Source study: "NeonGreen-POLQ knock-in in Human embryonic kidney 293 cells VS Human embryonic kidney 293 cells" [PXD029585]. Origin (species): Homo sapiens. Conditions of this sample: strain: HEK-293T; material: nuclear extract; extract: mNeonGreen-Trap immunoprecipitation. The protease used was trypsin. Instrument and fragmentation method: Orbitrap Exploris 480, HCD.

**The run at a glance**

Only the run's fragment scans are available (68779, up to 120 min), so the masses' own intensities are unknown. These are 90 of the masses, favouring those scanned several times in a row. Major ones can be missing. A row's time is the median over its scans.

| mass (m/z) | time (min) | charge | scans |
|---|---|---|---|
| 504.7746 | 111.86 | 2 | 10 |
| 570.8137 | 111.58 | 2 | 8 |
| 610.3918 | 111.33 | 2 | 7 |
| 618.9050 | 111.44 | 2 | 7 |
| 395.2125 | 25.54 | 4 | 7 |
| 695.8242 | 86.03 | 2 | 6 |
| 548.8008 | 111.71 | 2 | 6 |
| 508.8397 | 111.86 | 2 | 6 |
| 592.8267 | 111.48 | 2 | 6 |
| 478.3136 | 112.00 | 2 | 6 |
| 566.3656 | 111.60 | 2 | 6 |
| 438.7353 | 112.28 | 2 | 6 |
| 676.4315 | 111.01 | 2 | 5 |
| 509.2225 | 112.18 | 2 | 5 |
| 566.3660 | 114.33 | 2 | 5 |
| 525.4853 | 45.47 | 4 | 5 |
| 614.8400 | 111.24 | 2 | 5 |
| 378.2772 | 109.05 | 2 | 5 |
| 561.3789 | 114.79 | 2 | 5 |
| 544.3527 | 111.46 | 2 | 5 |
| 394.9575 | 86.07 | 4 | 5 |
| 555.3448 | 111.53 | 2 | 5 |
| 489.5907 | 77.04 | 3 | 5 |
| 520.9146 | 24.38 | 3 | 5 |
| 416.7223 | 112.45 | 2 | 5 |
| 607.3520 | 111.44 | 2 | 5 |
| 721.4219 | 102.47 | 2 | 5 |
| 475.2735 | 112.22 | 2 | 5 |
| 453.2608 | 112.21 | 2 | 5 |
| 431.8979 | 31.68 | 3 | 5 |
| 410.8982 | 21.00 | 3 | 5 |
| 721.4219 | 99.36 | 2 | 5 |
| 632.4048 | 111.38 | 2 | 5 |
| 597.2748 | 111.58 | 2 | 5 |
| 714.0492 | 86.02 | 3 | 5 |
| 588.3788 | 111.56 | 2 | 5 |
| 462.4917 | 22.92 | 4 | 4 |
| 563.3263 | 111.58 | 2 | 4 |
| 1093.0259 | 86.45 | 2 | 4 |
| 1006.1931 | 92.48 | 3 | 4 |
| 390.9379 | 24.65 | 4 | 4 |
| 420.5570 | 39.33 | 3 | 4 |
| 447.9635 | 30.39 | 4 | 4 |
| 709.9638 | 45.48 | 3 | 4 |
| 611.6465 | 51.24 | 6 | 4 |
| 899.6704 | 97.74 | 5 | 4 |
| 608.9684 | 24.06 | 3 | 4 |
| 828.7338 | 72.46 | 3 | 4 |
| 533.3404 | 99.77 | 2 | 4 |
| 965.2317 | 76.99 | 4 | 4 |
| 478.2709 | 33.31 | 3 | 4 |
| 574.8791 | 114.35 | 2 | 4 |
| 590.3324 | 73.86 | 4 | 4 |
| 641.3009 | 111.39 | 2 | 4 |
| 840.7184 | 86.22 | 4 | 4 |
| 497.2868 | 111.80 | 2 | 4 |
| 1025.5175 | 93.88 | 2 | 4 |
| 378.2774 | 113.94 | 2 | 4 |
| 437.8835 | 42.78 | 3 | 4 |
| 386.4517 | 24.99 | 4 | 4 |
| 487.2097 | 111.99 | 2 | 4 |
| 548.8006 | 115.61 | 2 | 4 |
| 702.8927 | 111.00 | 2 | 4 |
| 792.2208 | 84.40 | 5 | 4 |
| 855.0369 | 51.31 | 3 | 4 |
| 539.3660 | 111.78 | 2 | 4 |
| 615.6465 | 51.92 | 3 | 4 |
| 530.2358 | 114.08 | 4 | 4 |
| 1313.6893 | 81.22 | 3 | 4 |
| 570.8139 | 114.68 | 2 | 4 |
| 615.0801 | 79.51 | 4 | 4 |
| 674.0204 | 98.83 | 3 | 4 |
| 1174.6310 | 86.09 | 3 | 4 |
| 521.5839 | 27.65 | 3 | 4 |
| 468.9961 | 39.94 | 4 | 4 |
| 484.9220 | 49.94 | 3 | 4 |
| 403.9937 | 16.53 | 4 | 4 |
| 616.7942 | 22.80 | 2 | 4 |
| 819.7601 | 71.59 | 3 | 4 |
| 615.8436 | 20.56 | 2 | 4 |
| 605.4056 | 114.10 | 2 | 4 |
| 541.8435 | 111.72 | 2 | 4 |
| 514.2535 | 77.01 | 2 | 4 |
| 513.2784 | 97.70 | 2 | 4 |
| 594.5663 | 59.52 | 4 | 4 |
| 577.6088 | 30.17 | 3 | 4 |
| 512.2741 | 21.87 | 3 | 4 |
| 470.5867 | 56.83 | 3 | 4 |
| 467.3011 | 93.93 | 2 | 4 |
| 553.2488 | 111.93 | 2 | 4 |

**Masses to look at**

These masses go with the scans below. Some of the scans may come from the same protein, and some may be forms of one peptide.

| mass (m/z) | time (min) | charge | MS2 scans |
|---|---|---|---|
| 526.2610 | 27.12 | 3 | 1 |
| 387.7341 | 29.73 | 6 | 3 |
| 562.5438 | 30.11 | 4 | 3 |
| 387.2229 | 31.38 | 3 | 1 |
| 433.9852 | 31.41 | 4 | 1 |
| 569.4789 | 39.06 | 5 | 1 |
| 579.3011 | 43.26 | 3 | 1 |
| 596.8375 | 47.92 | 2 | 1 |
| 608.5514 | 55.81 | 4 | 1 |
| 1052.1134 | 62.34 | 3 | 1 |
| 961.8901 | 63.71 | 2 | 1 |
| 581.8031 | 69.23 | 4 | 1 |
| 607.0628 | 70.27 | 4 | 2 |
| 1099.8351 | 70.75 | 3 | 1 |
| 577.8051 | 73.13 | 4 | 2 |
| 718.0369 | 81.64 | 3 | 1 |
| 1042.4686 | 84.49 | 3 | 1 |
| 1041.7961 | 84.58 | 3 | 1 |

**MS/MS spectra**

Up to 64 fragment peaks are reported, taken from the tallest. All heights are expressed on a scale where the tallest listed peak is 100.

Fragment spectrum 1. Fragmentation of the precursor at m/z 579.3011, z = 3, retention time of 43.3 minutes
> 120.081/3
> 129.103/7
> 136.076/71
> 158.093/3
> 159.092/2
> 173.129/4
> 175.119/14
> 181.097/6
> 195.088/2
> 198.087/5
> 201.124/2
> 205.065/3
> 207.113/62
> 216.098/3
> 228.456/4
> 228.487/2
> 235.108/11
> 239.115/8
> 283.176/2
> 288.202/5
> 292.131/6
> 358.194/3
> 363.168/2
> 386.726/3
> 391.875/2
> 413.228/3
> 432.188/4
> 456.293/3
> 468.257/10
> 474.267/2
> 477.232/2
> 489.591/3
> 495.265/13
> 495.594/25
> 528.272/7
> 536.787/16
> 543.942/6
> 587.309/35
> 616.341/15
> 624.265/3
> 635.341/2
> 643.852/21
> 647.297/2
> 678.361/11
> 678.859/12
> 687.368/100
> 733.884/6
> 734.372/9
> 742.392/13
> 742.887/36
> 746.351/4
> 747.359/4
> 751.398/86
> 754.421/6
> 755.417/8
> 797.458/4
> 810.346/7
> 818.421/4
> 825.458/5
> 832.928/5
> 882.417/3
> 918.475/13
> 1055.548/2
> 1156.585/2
Interpreted peaks: 136.076: imm. Y, 158.093: y1-17, 173.129: int SI-28, 175.119: y1, 198.087: int QS-18, 201.124: int SI, 207.113: a2, 216.098: int QS, 235.108: b2, 239.115: int TH, 292.131: int YQ, 363.168: b3, 386.726: y7^2, 432.188: b4-18, 468.257: y8^2, 528.272: y9-17^2, 536.787: y9^2, 587.309: y10^2, 616.341: y6, 635.341: y11-17^2, 643.852: y11^2, 678.361: y12-18^2, 678.859: y12-17^2, 687.368: y12^2, 742.392: y13-18^2, 742.887: y13-17^2, 751.398: y13^2, 755.417: y7-17, 832.928: y14^2, 918.475: y8-17, 1055.548: y9-17, 1156.585: y10-17
Putative IDs:
1. AYQSITHYRPVSASR [very high]

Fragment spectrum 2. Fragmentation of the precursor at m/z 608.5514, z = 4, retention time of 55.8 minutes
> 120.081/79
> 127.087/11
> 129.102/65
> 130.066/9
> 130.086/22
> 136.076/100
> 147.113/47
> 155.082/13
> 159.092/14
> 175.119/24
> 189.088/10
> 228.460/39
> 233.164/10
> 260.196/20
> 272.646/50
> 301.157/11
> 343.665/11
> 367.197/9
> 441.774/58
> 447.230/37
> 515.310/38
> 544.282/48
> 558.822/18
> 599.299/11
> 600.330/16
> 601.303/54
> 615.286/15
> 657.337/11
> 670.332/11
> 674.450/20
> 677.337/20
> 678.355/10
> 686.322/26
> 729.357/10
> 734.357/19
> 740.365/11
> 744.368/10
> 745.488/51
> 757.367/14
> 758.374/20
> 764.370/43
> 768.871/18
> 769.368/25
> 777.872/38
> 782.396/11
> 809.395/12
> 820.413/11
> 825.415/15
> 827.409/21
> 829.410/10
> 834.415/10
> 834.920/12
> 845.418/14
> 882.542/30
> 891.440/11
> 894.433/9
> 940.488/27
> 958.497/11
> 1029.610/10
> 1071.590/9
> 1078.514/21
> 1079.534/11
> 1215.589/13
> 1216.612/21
Interpreted peaks: 120.081: imm. F, 127.087: int GP-28, 136.076: imm. Y, 155.082: int GP, 175.119: y1, 272.646: y5^2, 301.157: y6^2, 343.665: b6^2, 447.230: y4, 544.282: y5, 599.299: y11-18^2, 601.303: y6, 615.286: b5, 677.337: b12^2, 686.322: b6, 734.357: b13^2, 757.367: b7, 764.370: y7, 768.871: b14-18^2, 769.368: b14-17^2, 777.872: b14^2, 825.415: b15-18^2, 829.410: y15-17^2, 834.415: b15^2, 834.920: b15^2 M+1, 1078.514: y10, 1215.589: y11, 1216.612: b11
Putative IDs:
1. DSRQQAAQAFIHNSLYGPGTNR [very high]

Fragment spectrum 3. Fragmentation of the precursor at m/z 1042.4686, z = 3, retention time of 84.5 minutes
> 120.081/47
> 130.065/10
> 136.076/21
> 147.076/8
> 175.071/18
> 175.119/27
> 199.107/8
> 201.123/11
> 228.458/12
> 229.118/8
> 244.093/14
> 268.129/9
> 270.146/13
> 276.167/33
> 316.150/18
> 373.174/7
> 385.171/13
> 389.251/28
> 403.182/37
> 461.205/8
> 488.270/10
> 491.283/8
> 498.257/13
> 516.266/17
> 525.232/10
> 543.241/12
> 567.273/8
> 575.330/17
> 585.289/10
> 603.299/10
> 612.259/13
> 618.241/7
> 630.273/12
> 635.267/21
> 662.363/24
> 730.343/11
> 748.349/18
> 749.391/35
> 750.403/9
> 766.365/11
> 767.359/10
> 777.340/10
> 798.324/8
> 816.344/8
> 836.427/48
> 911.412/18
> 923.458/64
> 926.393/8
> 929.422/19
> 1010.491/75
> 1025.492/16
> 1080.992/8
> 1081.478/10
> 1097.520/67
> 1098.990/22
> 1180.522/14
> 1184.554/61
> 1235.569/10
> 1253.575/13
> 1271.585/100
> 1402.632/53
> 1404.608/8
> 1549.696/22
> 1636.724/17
Interpreted peaks: 120.081: imm. F, 136.076: imm. Y, 147.076: a2, 175.071: b2, 175.119: y1, 199.107: int PT, 201.123: int SL, 229.118: int LD, 270.146: b3-18, 276.167: y2, 316.150: int SLD, 373.174: int PTSS, 385.171: b4-18, 389.251: y3, 403.182: b4, 488.270: a5, 498.257: b5-18, 516.266: b5, 525.232: int YYPT, 575.330: y4, 585.289: b6-18, 603.299: b6, 662.363: y5, 748.349: b7-18, 749.391: y6, 766.365: b7, 836.427: y7, 911.412: b8-18, 923.458: y8, 929.422: b8, 1010.491: y9, 1097.520: y10, 1098.990: y21^2, 1180.522: y22^2, 1184.554: y11, 1253.575: y12-18, 1271.585: y12, 1402.632: y13, 1549.696: y14, 1636.724: y15
Putative IDs:
1. SSLDLSYYPTSSSTSFMSSSSSSSSWLTR [very high]

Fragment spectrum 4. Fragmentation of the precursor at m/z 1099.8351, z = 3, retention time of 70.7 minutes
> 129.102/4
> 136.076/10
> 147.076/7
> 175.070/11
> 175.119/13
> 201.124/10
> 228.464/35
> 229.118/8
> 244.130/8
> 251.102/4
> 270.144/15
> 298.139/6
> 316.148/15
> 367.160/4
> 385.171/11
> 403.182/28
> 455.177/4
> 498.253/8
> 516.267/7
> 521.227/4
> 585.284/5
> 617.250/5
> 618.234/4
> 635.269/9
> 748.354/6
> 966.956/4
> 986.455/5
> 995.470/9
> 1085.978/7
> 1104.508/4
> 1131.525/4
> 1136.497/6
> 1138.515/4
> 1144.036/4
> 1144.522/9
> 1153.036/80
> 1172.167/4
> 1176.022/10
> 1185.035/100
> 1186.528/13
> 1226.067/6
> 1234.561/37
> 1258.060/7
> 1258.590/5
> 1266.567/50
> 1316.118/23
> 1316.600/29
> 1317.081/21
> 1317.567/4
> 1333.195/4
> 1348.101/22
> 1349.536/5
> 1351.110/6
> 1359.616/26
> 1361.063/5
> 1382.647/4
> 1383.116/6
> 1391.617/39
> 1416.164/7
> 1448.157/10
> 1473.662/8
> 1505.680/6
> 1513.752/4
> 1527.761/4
Against scan 3, this peptide measures about 172.10 Da heavier. The peaks in common include that scan's b2, b4, b5 and y1. Moved by the same mass, divided by the ion's charge: scan 3's y21^2 to 1185.035 (y22^2 here), y22^2 to 1266.567 (y23^2 here).
Interpreted peaks: 136.076: imm. Y, 147.076: a2, 175.070: b2, 175.119: y1, 201.124: int SL, 229.118: int LD, 251.102: int SY, 270.144: b3-18, 298.139: int SLD-18, 316.148: int SLD, 385.171: b4-18, 403.182: b4, 498.253: b5-18, 516.267: b5, 585.284: b6-18, 748.354: b7-18, 1085.978: y20^2, 1153.036: y22-64^2, 1176.022: y22-18^2, 1185.035: y22^2, 1234.561: y23-64^2, 1258.060: y23-17^2, 1266.567: y23^2, 1348.101: y24^2, 1359.616: y25-64^2, 1391.617: y25^2, 1416.164: y26-64^2, 1448.157: y26^2, 1505.680: y27^2
Putative IDs:
1. SSLDLSYYPTSSSTSFM(ox)SSSSSSSSWLTRR [high]

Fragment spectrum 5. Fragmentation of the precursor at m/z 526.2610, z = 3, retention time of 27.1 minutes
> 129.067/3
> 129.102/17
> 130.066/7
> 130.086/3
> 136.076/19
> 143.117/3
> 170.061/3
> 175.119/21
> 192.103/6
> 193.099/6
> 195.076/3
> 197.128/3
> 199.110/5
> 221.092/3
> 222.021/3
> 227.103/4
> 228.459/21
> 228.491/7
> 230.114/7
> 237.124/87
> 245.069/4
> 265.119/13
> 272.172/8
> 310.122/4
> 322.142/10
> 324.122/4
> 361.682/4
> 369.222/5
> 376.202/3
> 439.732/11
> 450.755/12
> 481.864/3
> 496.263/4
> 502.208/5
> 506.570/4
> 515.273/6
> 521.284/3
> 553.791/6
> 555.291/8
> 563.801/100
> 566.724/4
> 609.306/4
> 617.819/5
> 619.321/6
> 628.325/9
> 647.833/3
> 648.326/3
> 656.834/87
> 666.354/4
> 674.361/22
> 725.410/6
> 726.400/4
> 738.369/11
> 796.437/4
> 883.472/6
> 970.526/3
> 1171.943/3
Interpreted peaks: 129.067: int AG, 136.076: imm. Y, 175.119: y1, 193.099: int YG-28, 199.110: int EP-28, 221.092: int YG, 227.103: int EP, 237.124: a2, 265.119: b2, 322.142: b3, 450.755: y9^2, 515.273: y10^2, 555.291: y11-17^2, 563.801: y11^2, 619.321: y12-18^2, 628.325: y12^2, 647.833: y13-18^2, 648.326: y13-17^2, 656.834: y13^2, 725.410: y7-17, 738.369: y14^2, 796.437: y8-17, 883.472: y9-17
Putative IDs:
1. TYGEPESAGPSRAVR [very high]

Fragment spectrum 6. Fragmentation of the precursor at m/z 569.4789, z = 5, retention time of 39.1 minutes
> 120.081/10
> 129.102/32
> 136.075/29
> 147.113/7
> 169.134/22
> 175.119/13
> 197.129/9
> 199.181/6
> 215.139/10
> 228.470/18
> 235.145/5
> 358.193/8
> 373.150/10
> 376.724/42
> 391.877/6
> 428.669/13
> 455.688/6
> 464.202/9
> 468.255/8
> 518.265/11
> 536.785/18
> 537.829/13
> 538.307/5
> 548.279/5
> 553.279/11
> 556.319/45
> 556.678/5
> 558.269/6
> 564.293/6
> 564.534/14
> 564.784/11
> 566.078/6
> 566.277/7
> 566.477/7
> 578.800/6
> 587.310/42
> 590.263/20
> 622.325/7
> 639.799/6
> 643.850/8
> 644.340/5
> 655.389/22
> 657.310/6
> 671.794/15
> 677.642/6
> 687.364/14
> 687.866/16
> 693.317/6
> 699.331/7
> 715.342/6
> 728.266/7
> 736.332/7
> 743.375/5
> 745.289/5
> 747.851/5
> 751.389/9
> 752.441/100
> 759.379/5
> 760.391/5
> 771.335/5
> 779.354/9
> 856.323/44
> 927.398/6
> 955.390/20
Compared with scan 1, the neutral mass is about 1107.48 Da heavier. Recurring here: scan 1's y1, y8^2, y9^2, y10^2, y11^2, y12^2 and y13^2.
Interpreted peaks: 136.075: imm. Y, 175.119: y1, 358.193: y9^3, 391.877: y10^3, 468.255: y8^2, 536.785: y9^2, 556.678: precursor-64^5, 566.078: precursor-17^5, 566.277: precursor-17^5 M+1, 566.477: precursor-17^5 M+2, 578.800: y10-17^2, 587.310: y10^2, 590.263: b10^2, 643.850: y11^2, 671.794: b11^2, 687.364: y12^2, 687.866: y12^2 M+1, 751.389: y13^2
Putative IDs:
1. ERPM(ox)YGRDSAYQSITHYRPVSASR [high]
Probable second peptide in the scan: MQEHSDQVPVGNIPR/3 at m/z 569.61, with 556.319: y5, 655.389: y6, 728.266: b6, 752.441: y7, 856.323: b7, 955.390: b8

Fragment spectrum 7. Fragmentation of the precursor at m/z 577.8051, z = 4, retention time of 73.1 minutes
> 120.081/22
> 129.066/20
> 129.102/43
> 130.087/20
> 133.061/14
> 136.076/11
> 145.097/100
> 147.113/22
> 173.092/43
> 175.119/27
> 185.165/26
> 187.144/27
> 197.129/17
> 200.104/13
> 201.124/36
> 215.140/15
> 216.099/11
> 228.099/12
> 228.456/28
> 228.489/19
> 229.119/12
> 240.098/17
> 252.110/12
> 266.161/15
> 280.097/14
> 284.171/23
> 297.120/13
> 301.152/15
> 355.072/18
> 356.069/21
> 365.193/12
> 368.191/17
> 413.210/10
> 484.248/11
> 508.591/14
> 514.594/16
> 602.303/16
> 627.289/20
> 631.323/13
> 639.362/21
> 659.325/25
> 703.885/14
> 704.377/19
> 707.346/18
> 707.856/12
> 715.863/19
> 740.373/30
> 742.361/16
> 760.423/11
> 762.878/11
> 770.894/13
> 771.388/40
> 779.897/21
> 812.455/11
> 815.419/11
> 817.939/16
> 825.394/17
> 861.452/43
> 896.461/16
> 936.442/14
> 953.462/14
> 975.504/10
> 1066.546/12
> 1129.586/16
Interpreted peaks: 120.081: imm. F, 175.119: y1, 228.099: b3-18, 639.362: y10^2, 703.885: y11^2, 760.423: y12^2, 817.939: y13^2, 861.452: y14^2, 975.504: y16^2
Putative IDs:
1. GSTLDLSDLEAEKLVMFQRR [high]

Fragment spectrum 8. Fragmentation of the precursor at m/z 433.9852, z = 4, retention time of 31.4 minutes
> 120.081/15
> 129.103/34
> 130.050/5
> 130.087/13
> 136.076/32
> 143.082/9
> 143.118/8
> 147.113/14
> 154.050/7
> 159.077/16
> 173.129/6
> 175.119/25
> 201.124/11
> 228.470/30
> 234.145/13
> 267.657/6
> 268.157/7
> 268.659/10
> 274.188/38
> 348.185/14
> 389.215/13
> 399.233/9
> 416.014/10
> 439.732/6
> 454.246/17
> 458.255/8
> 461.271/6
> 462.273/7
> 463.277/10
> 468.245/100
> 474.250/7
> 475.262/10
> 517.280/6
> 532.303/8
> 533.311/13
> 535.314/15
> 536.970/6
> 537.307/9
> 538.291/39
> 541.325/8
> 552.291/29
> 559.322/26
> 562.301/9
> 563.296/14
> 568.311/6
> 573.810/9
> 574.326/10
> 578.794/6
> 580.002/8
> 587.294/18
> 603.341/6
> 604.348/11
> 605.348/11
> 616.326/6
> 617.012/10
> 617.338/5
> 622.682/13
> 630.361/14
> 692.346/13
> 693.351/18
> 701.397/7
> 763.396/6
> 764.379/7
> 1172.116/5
Interpreted peaks: none
Putative IDs: none found

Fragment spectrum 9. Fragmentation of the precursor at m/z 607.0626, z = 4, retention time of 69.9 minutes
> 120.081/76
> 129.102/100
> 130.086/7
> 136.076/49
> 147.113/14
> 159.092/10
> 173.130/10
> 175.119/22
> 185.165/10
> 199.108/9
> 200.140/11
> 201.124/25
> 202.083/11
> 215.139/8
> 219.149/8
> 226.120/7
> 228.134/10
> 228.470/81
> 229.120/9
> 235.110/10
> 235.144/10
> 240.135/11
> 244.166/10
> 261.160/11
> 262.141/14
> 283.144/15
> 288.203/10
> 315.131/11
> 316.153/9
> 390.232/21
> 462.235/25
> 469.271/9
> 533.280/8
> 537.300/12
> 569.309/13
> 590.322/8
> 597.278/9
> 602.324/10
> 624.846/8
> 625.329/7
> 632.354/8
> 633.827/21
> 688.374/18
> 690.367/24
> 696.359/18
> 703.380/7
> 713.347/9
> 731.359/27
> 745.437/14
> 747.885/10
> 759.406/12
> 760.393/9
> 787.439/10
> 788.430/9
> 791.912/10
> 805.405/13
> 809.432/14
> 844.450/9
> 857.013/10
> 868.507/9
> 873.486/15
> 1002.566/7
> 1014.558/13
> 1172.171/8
Interpreted peaks: 120.081: imm. F, 175.119: y1, 240.135: b2-18, 316.153: int DLS, 469.271: y7^2, 533.280: y4-64, 569.309: y9^2, 597.278: y4, 632.354: y5-64, 633.827: y10^2, 690.367: y11^2, 696.359: y5, 713.347: b7-18, 731.359: b7, 745.437: y6-64, 747.885: y12^2, 809.432: y6, 844.450: b8
Putative IDs:
1. EKGSTLDLSDLEAEKLVM(ox)FQR [very high]

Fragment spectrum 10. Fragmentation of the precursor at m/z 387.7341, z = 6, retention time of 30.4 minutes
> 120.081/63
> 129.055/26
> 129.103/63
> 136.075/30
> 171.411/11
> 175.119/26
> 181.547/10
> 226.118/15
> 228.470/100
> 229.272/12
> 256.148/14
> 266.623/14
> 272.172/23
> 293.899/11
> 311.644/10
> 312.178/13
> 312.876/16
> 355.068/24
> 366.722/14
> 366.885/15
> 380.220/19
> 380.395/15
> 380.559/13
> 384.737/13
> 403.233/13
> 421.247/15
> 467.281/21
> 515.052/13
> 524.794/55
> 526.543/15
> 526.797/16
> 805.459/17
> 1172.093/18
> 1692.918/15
Interpreted peaks: none
Putative IDs: none found

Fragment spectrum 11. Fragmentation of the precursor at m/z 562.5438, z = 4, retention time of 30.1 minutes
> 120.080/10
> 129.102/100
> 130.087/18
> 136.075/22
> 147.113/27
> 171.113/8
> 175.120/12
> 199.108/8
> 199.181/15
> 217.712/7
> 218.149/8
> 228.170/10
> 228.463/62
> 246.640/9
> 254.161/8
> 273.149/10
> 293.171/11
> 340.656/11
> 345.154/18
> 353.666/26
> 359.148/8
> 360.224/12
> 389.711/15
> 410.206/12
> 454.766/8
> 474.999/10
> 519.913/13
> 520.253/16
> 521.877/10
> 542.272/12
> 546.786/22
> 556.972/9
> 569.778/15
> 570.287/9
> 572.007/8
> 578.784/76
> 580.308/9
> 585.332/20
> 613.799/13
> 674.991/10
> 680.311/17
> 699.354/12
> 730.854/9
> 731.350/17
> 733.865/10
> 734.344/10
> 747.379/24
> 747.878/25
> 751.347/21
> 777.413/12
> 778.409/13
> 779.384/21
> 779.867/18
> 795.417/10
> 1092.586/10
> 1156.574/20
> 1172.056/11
Interpreted peaks: 129.102: y1-18, 130.087: y1-17, 147.113: y1, 218.149: y2, 293.171: y6^2, 340.656: b6^2, 360.224: y4, 546.786: y11-64^2, 569.778: y11-18^2, 578.784: y11^2, 585.332: y6, 680.311: b6, 699.354: b13-17^2, 751.347: b7, 1156.574: y11
Putative IDs:
1. INHSNNAIVKPPEM(ox)TPQAAAK [high]

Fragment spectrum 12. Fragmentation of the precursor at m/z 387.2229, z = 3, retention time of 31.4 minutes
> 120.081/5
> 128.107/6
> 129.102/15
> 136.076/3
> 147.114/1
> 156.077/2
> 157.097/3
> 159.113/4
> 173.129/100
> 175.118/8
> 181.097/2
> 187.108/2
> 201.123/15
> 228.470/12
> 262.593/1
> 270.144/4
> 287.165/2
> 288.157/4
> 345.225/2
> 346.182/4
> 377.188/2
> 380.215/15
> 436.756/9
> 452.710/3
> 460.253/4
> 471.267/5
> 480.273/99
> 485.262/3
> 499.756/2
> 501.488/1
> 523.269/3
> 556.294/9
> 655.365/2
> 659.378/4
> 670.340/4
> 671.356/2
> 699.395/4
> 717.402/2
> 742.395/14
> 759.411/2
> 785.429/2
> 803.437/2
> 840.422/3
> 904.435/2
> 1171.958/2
Interpreted peaks: 159.113: int SV-28, 173.129: a2, 175.118: y1, 187.108: int SV, 201.123: b2, 270.144: b3-18, 287.165: y6^2, 288.157: b3, 346.182: y4, 380.215: y8^2, 436.756: y9^2, 471.267: y10-18^2, 480.273: y10^2, 485.262: y5-17, 556.294: y6-17, 655.365: y7-17, 742.395: y8-17, 759.411: y8
Putative IDs:
1. SISISVARGGGR [very high]

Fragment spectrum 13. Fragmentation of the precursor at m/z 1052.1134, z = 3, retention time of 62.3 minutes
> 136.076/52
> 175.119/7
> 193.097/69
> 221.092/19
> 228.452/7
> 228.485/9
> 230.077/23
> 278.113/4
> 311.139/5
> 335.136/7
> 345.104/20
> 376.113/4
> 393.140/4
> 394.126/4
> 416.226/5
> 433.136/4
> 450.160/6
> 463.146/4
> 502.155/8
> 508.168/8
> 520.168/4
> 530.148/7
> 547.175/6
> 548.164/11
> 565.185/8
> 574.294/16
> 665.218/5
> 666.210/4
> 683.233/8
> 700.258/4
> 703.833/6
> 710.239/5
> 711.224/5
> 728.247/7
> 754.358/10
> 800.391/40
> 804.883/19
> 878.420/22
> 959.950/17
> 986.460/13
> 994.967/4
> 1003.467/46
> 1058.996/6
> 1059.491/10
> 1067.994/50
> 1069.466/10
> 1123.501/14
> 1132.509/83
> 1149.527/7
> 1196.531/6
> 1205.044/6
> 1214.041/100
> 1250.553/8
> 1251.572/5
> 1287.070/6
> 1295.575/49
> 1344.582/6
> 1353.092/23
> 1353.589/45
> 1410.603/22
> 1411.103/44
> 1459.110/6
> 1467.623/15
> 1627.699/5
Interpreted peaks: 136.076: imm. Y, 175.119: y1, 193.097: a2, 221.092: b2, 230.077: int ND, 278.113: int YN, 311.139: int YF, 335.136: b3, 345.104: int NDD, 393.140: int YND, 394.126: int DDY, 416.226: y4, 433.136: b4-17, 450.160: b4, 508.168: int YNDD, 547.175: b5-18, 548.164: b5-17, 565.185: b5, 574.294: y6, 700.258: a6, 703.833: y13^2, 710.239: b6-18, 711.224: b6-17, 728.247: b6, 754.358: y14^2, 800.391: y8, 804.883: y15^2, 878.420: y16^2, 959.950: y17^2, 986.460: y10, 994.967: y18-17^2, 1003.467: y18^2, 1058.996: y19-18^2, 1059.491: y19-18^2 M+1, 1067.994: y19^2, 1123.501: y20-18^2, 1132.509: y20^2, 1149.527: y11, 1205.044: y21-18^2, 1214.041: y21^2, 1250.553: y12, 1287.070: y22-17^2, 1295.575: y22^2, 1344.582: y23-17^2, 1353.092: y23^2, 1353.589: y23^2 M+1, 1410.603: y24^2, 1411.103: y24^2 M+1, 1459.110: y25-17^2, 1467.623: y25^2
Putative IDs:
1. GYNDDYYEESYFTTRTYGEPESAGPSR [very high]

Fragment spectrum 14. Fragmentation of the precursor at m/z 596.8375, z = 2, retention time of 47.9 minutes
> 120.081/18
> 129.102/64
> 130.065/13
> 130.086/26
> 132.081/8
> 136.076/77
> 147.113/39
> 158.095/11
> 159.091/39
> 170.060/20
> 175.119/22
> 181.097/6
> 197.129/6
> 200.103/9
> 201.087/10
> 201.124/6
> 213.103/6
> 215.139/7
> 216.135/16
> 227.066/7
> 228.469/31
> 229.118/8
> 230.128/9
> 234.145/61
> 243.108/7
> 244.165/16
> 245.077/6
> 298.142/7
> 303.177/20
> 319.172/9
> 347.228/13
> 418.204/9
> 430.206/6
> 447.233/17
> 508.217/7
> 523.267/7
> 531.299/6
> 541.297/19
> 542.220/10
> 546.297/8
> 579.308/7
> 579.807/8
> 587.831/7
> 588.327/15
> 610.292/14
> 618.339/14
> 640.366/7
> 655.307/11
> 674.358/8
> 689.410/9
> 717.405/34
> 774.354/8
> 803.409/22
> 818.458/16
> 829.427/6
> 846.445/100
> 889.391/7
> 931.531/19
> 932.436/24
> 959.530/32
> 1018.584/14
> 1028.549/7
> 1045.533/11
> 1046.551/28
Interpreted peaks: 120.081: imm. F, 129.102: y1-18, 130.086: y1-17, 147.113: y1, 216.135: y2-18, 234.145: y2, 347.228: y3, 531.299: b4, 587.831: precursor-18^2, 588.327: precursor-17^2, 618.339: b5, 689.410: a6, 717.405: b6, 829.427: b7-17, 846.445: b7, 931.531: a8, 959.530: b8, 1028.549: b9-18, 1046.551: b9
Putative IDs:
1. RLNFSVELSK [very high]
Probable second peptide in the scan: WAQEDLLEEQKDGAR/3 at m/z 596.62, with 175.119: y1, 303.177: y3, 418.204: y4, 546.297: y5, 674.358: y6, 932.436: y8, 1045.533: y9

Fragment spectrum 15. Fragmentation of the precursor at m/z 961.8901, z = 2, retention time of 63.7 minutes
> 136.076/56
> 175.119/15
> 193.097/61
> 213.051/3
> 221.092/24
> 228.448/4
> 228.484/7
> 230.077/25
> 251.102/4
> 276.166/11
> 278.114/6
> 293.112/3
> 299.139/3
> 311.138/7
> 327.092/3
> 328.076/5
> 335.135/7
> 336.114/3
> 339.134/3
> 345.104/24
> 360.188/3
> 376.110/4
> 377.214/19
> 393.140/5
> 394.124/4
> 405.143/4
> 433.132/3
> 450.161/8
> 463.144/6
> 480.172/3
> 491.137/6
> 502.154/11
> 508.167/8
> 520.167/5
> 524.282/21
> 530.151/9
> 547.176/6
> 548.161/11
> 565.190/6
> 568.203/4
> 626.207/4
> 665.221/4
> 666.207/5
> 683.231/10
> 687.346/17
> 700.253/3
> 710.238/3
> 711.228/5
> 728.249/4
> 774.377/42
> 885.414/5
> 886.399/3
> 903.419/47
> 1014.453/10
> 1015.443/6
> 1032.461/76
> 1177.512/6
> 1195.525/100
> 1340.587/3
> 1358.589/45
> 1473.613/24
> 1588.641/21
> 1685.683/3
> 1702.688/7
Against scan 13, the neutral mass is about 1231.55 Da lighter. Recurring here: scan 13's b2, b3, b4, b5, b6 and y1.
Interpreted peaks: 136.076: imm. Y, 175.119: y1, 193.097: a2, 221.092: b2, 230.077: int ND, 251.102: int SY, 276.166: y2, 278.114: int YN, 293.112: int YE, 311.138: int YF, 335.135: b3, 345.104: int NDD, 360.188: y3-17, 377.214: y3, 393.140: int YND, 394.124: int DDY, 433.132: b4-17, 450.161: b4, 508.167: int YNDD, 524.282: y4, 547.176: b5-18, 548.161: b5-17, 565.190: b5, 687.346: y5, 700.253: a6, 710.238: b6-18, 711.228: b6-17, 728.249: b6, 774.377: y6, 885.414: y7-18, 886.399: y7-17, 903.419: y7, 1014.453: y8-18, 1015.443: y8-17, 1032.461: y8, 1177.512: y9-18, 1195.525: y9, 1340.587: y10-18, 1358.589: y10, 1473.613: y11, 1588.641: y12, 1702.688: y13
Putative IDs:
1. GYNDDYYEESYFTTR [very high]

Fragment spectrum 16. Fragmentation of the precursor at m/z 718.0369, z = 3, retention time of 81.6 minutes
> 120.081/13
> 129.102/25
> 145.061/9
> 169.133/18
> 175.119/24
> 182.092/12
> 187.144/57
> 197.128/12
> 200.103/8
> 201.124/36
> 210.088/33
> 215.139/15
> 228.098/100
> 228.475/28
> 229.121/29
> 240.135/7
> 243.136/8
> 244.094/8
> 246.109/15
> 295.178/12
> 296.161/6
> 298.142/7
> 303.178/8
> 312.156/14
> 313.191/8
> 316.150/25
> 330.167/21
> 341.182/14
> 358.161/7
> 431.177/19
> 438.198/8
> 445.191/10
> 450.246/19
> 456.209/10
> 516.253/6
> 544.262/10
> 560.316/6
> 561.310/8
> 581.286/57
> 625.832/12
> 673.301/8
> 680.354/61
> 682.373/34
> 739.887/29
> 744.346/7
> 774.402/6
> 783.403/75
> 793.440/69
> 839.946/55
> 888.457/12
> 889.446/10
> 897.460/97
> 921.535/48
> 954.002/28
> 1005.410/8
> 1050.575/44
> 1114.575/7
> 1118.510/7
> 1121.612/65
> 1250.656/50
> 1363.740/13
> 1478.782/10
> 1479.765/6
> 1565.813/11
Against scan 7, this peptide measures about 156.10 Da lighter. Recurring here: scan 7's y1. Shifted by that mass, divided by the ion's charge: that scan's y10^2 to 561.310 (y9^2 here), y11^2 to 625.832 (y10^2 here), y12^2 to 682.373 (y11^2 here), y13^2 to 739.887 (y12^2 here), y14^2 to 783.403 (y13^2 here).
Interpreted peaks: 120.081: imm. F, 145.061: b2, 175.119: y1, 187.144: int TL-28, 197.128: int TL-18, 201.124: int LS, 215.139: int TL, 228.098: b3-18, 229.121: int LD, 243.136: int LE, 246.109: b3, 298.142: int DLS-18, 303.178: y2, 312.156: int TLD-18, 316.150: int DLS, 330.167: int TLD, 341.182: b4-18, 358.161: int DLE, 431.177: int DLSD, 445.191: int SDLE, 450.246: y3, 456.209: b5-18, 561.310: y9^2, 581.286: y4, 625.832: y10^2, 680.354: y5, 682.373: y11^2, 739.887: y12^2, 774.402: y13-18^2, 783.403: y13^2, 793.440: y6, 839.946: y14^2, 888.457: y15-18^2, 897.460: y15^2, 921.535: y7, 954.002: y16^2, 1050.575: y8, 1121.612: y9, 1250.656: y10, 1363.740: y11, 1565.813: y13
Putative IDs:
1. GSTLDLSDLEAEKLVMFQR [very high]

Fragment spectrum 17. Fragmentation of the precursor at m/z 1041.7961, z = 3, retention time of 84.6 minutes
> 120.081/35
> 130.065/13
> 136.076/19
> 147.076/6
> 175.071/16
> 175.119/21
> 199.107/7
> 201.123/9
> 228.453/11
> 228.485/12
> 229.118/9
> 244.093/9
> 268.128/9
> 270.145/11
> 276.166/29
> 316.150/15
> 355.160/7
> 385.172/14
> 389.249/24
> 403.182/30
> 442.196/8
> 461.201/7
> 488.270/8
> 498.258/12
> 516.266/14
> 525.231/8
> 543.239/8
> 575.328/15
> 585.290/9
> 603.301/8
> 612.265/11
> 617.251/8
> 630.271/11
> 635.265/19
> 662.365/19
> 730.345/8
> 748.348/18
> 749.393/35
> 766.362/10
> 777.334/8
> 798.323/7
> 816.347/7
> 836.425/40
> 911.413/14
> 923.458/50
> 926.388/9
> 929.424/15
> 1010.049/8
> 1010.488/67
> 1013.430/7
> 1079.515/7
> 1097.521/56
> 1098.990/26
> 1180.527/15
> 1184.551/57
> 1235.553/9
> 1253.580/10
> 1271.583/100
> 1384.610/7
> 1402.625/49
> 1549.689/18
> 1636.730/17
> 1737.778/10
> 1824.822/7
Interpreted peaks: none
Putative IDs: no confident match

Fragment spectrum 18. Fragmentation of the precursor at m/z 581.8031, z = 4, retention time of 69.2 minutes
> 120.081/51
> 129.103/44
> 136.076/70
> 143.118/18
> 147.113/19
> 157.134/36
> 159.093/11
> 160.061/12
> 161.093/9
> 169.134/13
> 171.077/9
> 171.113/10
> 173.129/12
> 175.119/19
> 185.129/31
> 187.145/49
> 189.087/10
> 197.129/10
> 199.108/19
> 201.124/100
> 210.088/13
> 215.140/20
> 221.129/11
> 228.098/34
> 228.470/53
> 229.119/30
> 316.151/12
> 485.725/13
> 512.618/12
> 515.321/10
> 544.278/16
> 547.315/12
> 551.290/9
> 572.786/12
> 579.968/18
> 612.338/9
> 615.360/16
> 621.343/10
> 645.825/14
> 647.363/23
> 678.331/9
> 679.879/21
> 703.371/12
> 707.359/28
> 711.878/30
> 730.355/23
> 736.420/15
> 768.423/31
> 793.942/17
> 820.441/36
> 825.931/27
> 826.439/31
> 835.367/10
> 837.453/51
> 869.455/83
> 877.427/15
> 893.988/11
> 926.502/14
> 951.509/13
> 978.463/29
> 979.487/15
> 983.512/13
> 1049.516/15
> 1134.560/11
Relative to scan 7, the neutral mass is about 15.99 Da heavier. The peaks in common include scan 7's y1. Moved by the same mass, divided by the ion's charge: scan 7's y10^2 to 647.363, y11^2 to 711.878, y12^2 to 768.423, y13^2 to 825.931, y14^2 to 869.455.
Interpreted peaks: 120.081: imm. F, 175.119: y1, 228.098: b3-18, 316.151: int DLS, 512.618: y12^3, 515.321: y8-64^2, 547.315: y8^2, 579.968: y14^3, 615.360: y10-64^2, 647.363: y10^2, 679.879: y11-64^2, 703.371: y11-17^2, 711.878: y11^2, 736.420: y12-64^2, 768.423: y12^2, 793.942: y13-64^2, 825.931: y13^2, 826.439: y13^2 M+1, 837.453: y14-64^2, 869.455: y14^2, 951.509: y16-64^2, 983.512: y16^2
Putative IDs:
1. GSTLDLSDLEAEKLVM(ox)FQRR [high]

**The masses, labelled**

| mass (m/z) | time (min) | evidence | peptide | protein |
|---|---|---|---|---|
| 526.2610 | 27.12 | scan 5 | TYGEPESAGPSRAVR | EMD |
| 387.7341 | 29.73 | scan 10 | unlabelled | - |
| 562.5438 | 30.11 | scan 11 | INHSNNAIVKPPEM(ox)TPQAAAK | SREK1 |
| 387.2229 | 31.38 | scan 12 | SISISVARGGGR | KRT1 (or a close relative), a contaminant |
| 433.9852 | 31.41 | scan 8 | unlabelled | - |
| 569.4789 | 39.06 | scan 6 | ERPM(ox)YGRDSAYQSITHYRPVSASR | EMD |
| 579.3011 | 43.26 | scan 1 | AYQSITHYRPVSASR | EMD |
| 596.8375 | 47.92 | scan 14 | RLNFSVELSK | PRDM2 |
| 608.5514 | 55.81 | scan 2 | DSRQQAAQAFIHNSLYGPGTNR | NOL7 |
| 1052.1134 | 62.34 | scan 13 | GYNDDYYEESYFTTRTYGEPESAGPSR | EMD |
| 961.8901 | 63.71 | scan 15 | GYNDDYYEESYFTTR | EMD |
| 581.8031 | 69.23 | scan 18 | GSTLDLSDLEAEKLVM(ox)FQRR | SCD |
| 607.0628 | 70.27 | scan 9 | EKGSTLDLSDLEAEKLVM(ox)FQR | SCD |
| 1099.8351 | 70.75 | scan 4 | SSLDLSYYPTSSSTSFM(ox)SSSSSSSSWLTRR | EMD |
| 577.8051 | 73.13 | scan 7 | GSTLDLSDLEAEKLVMFQRR | SCD |
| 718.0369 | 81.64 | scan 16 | GSTLDLSDLEAEKLVMFQR | SCD |
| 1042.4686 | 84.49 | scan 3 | SSLDLSYYPTSSSTSFMSSSSSSSSWLTR | EMD |
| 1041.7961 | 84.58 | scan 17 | unlabelled | - |

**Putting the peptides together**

- Scans 1, 3, 4, 5, 6, 13 and 15: 7 peptides of Emerin (EMD, P50402). These scans cover residues 89-118 and 151-204 of its 254 residues.
- Scans 7, 9, 16 and 18: 3 peptides of Stearoyl-CoA desaturase (SCD, O00767). These scans cover residues 195-216 of its 359 residues.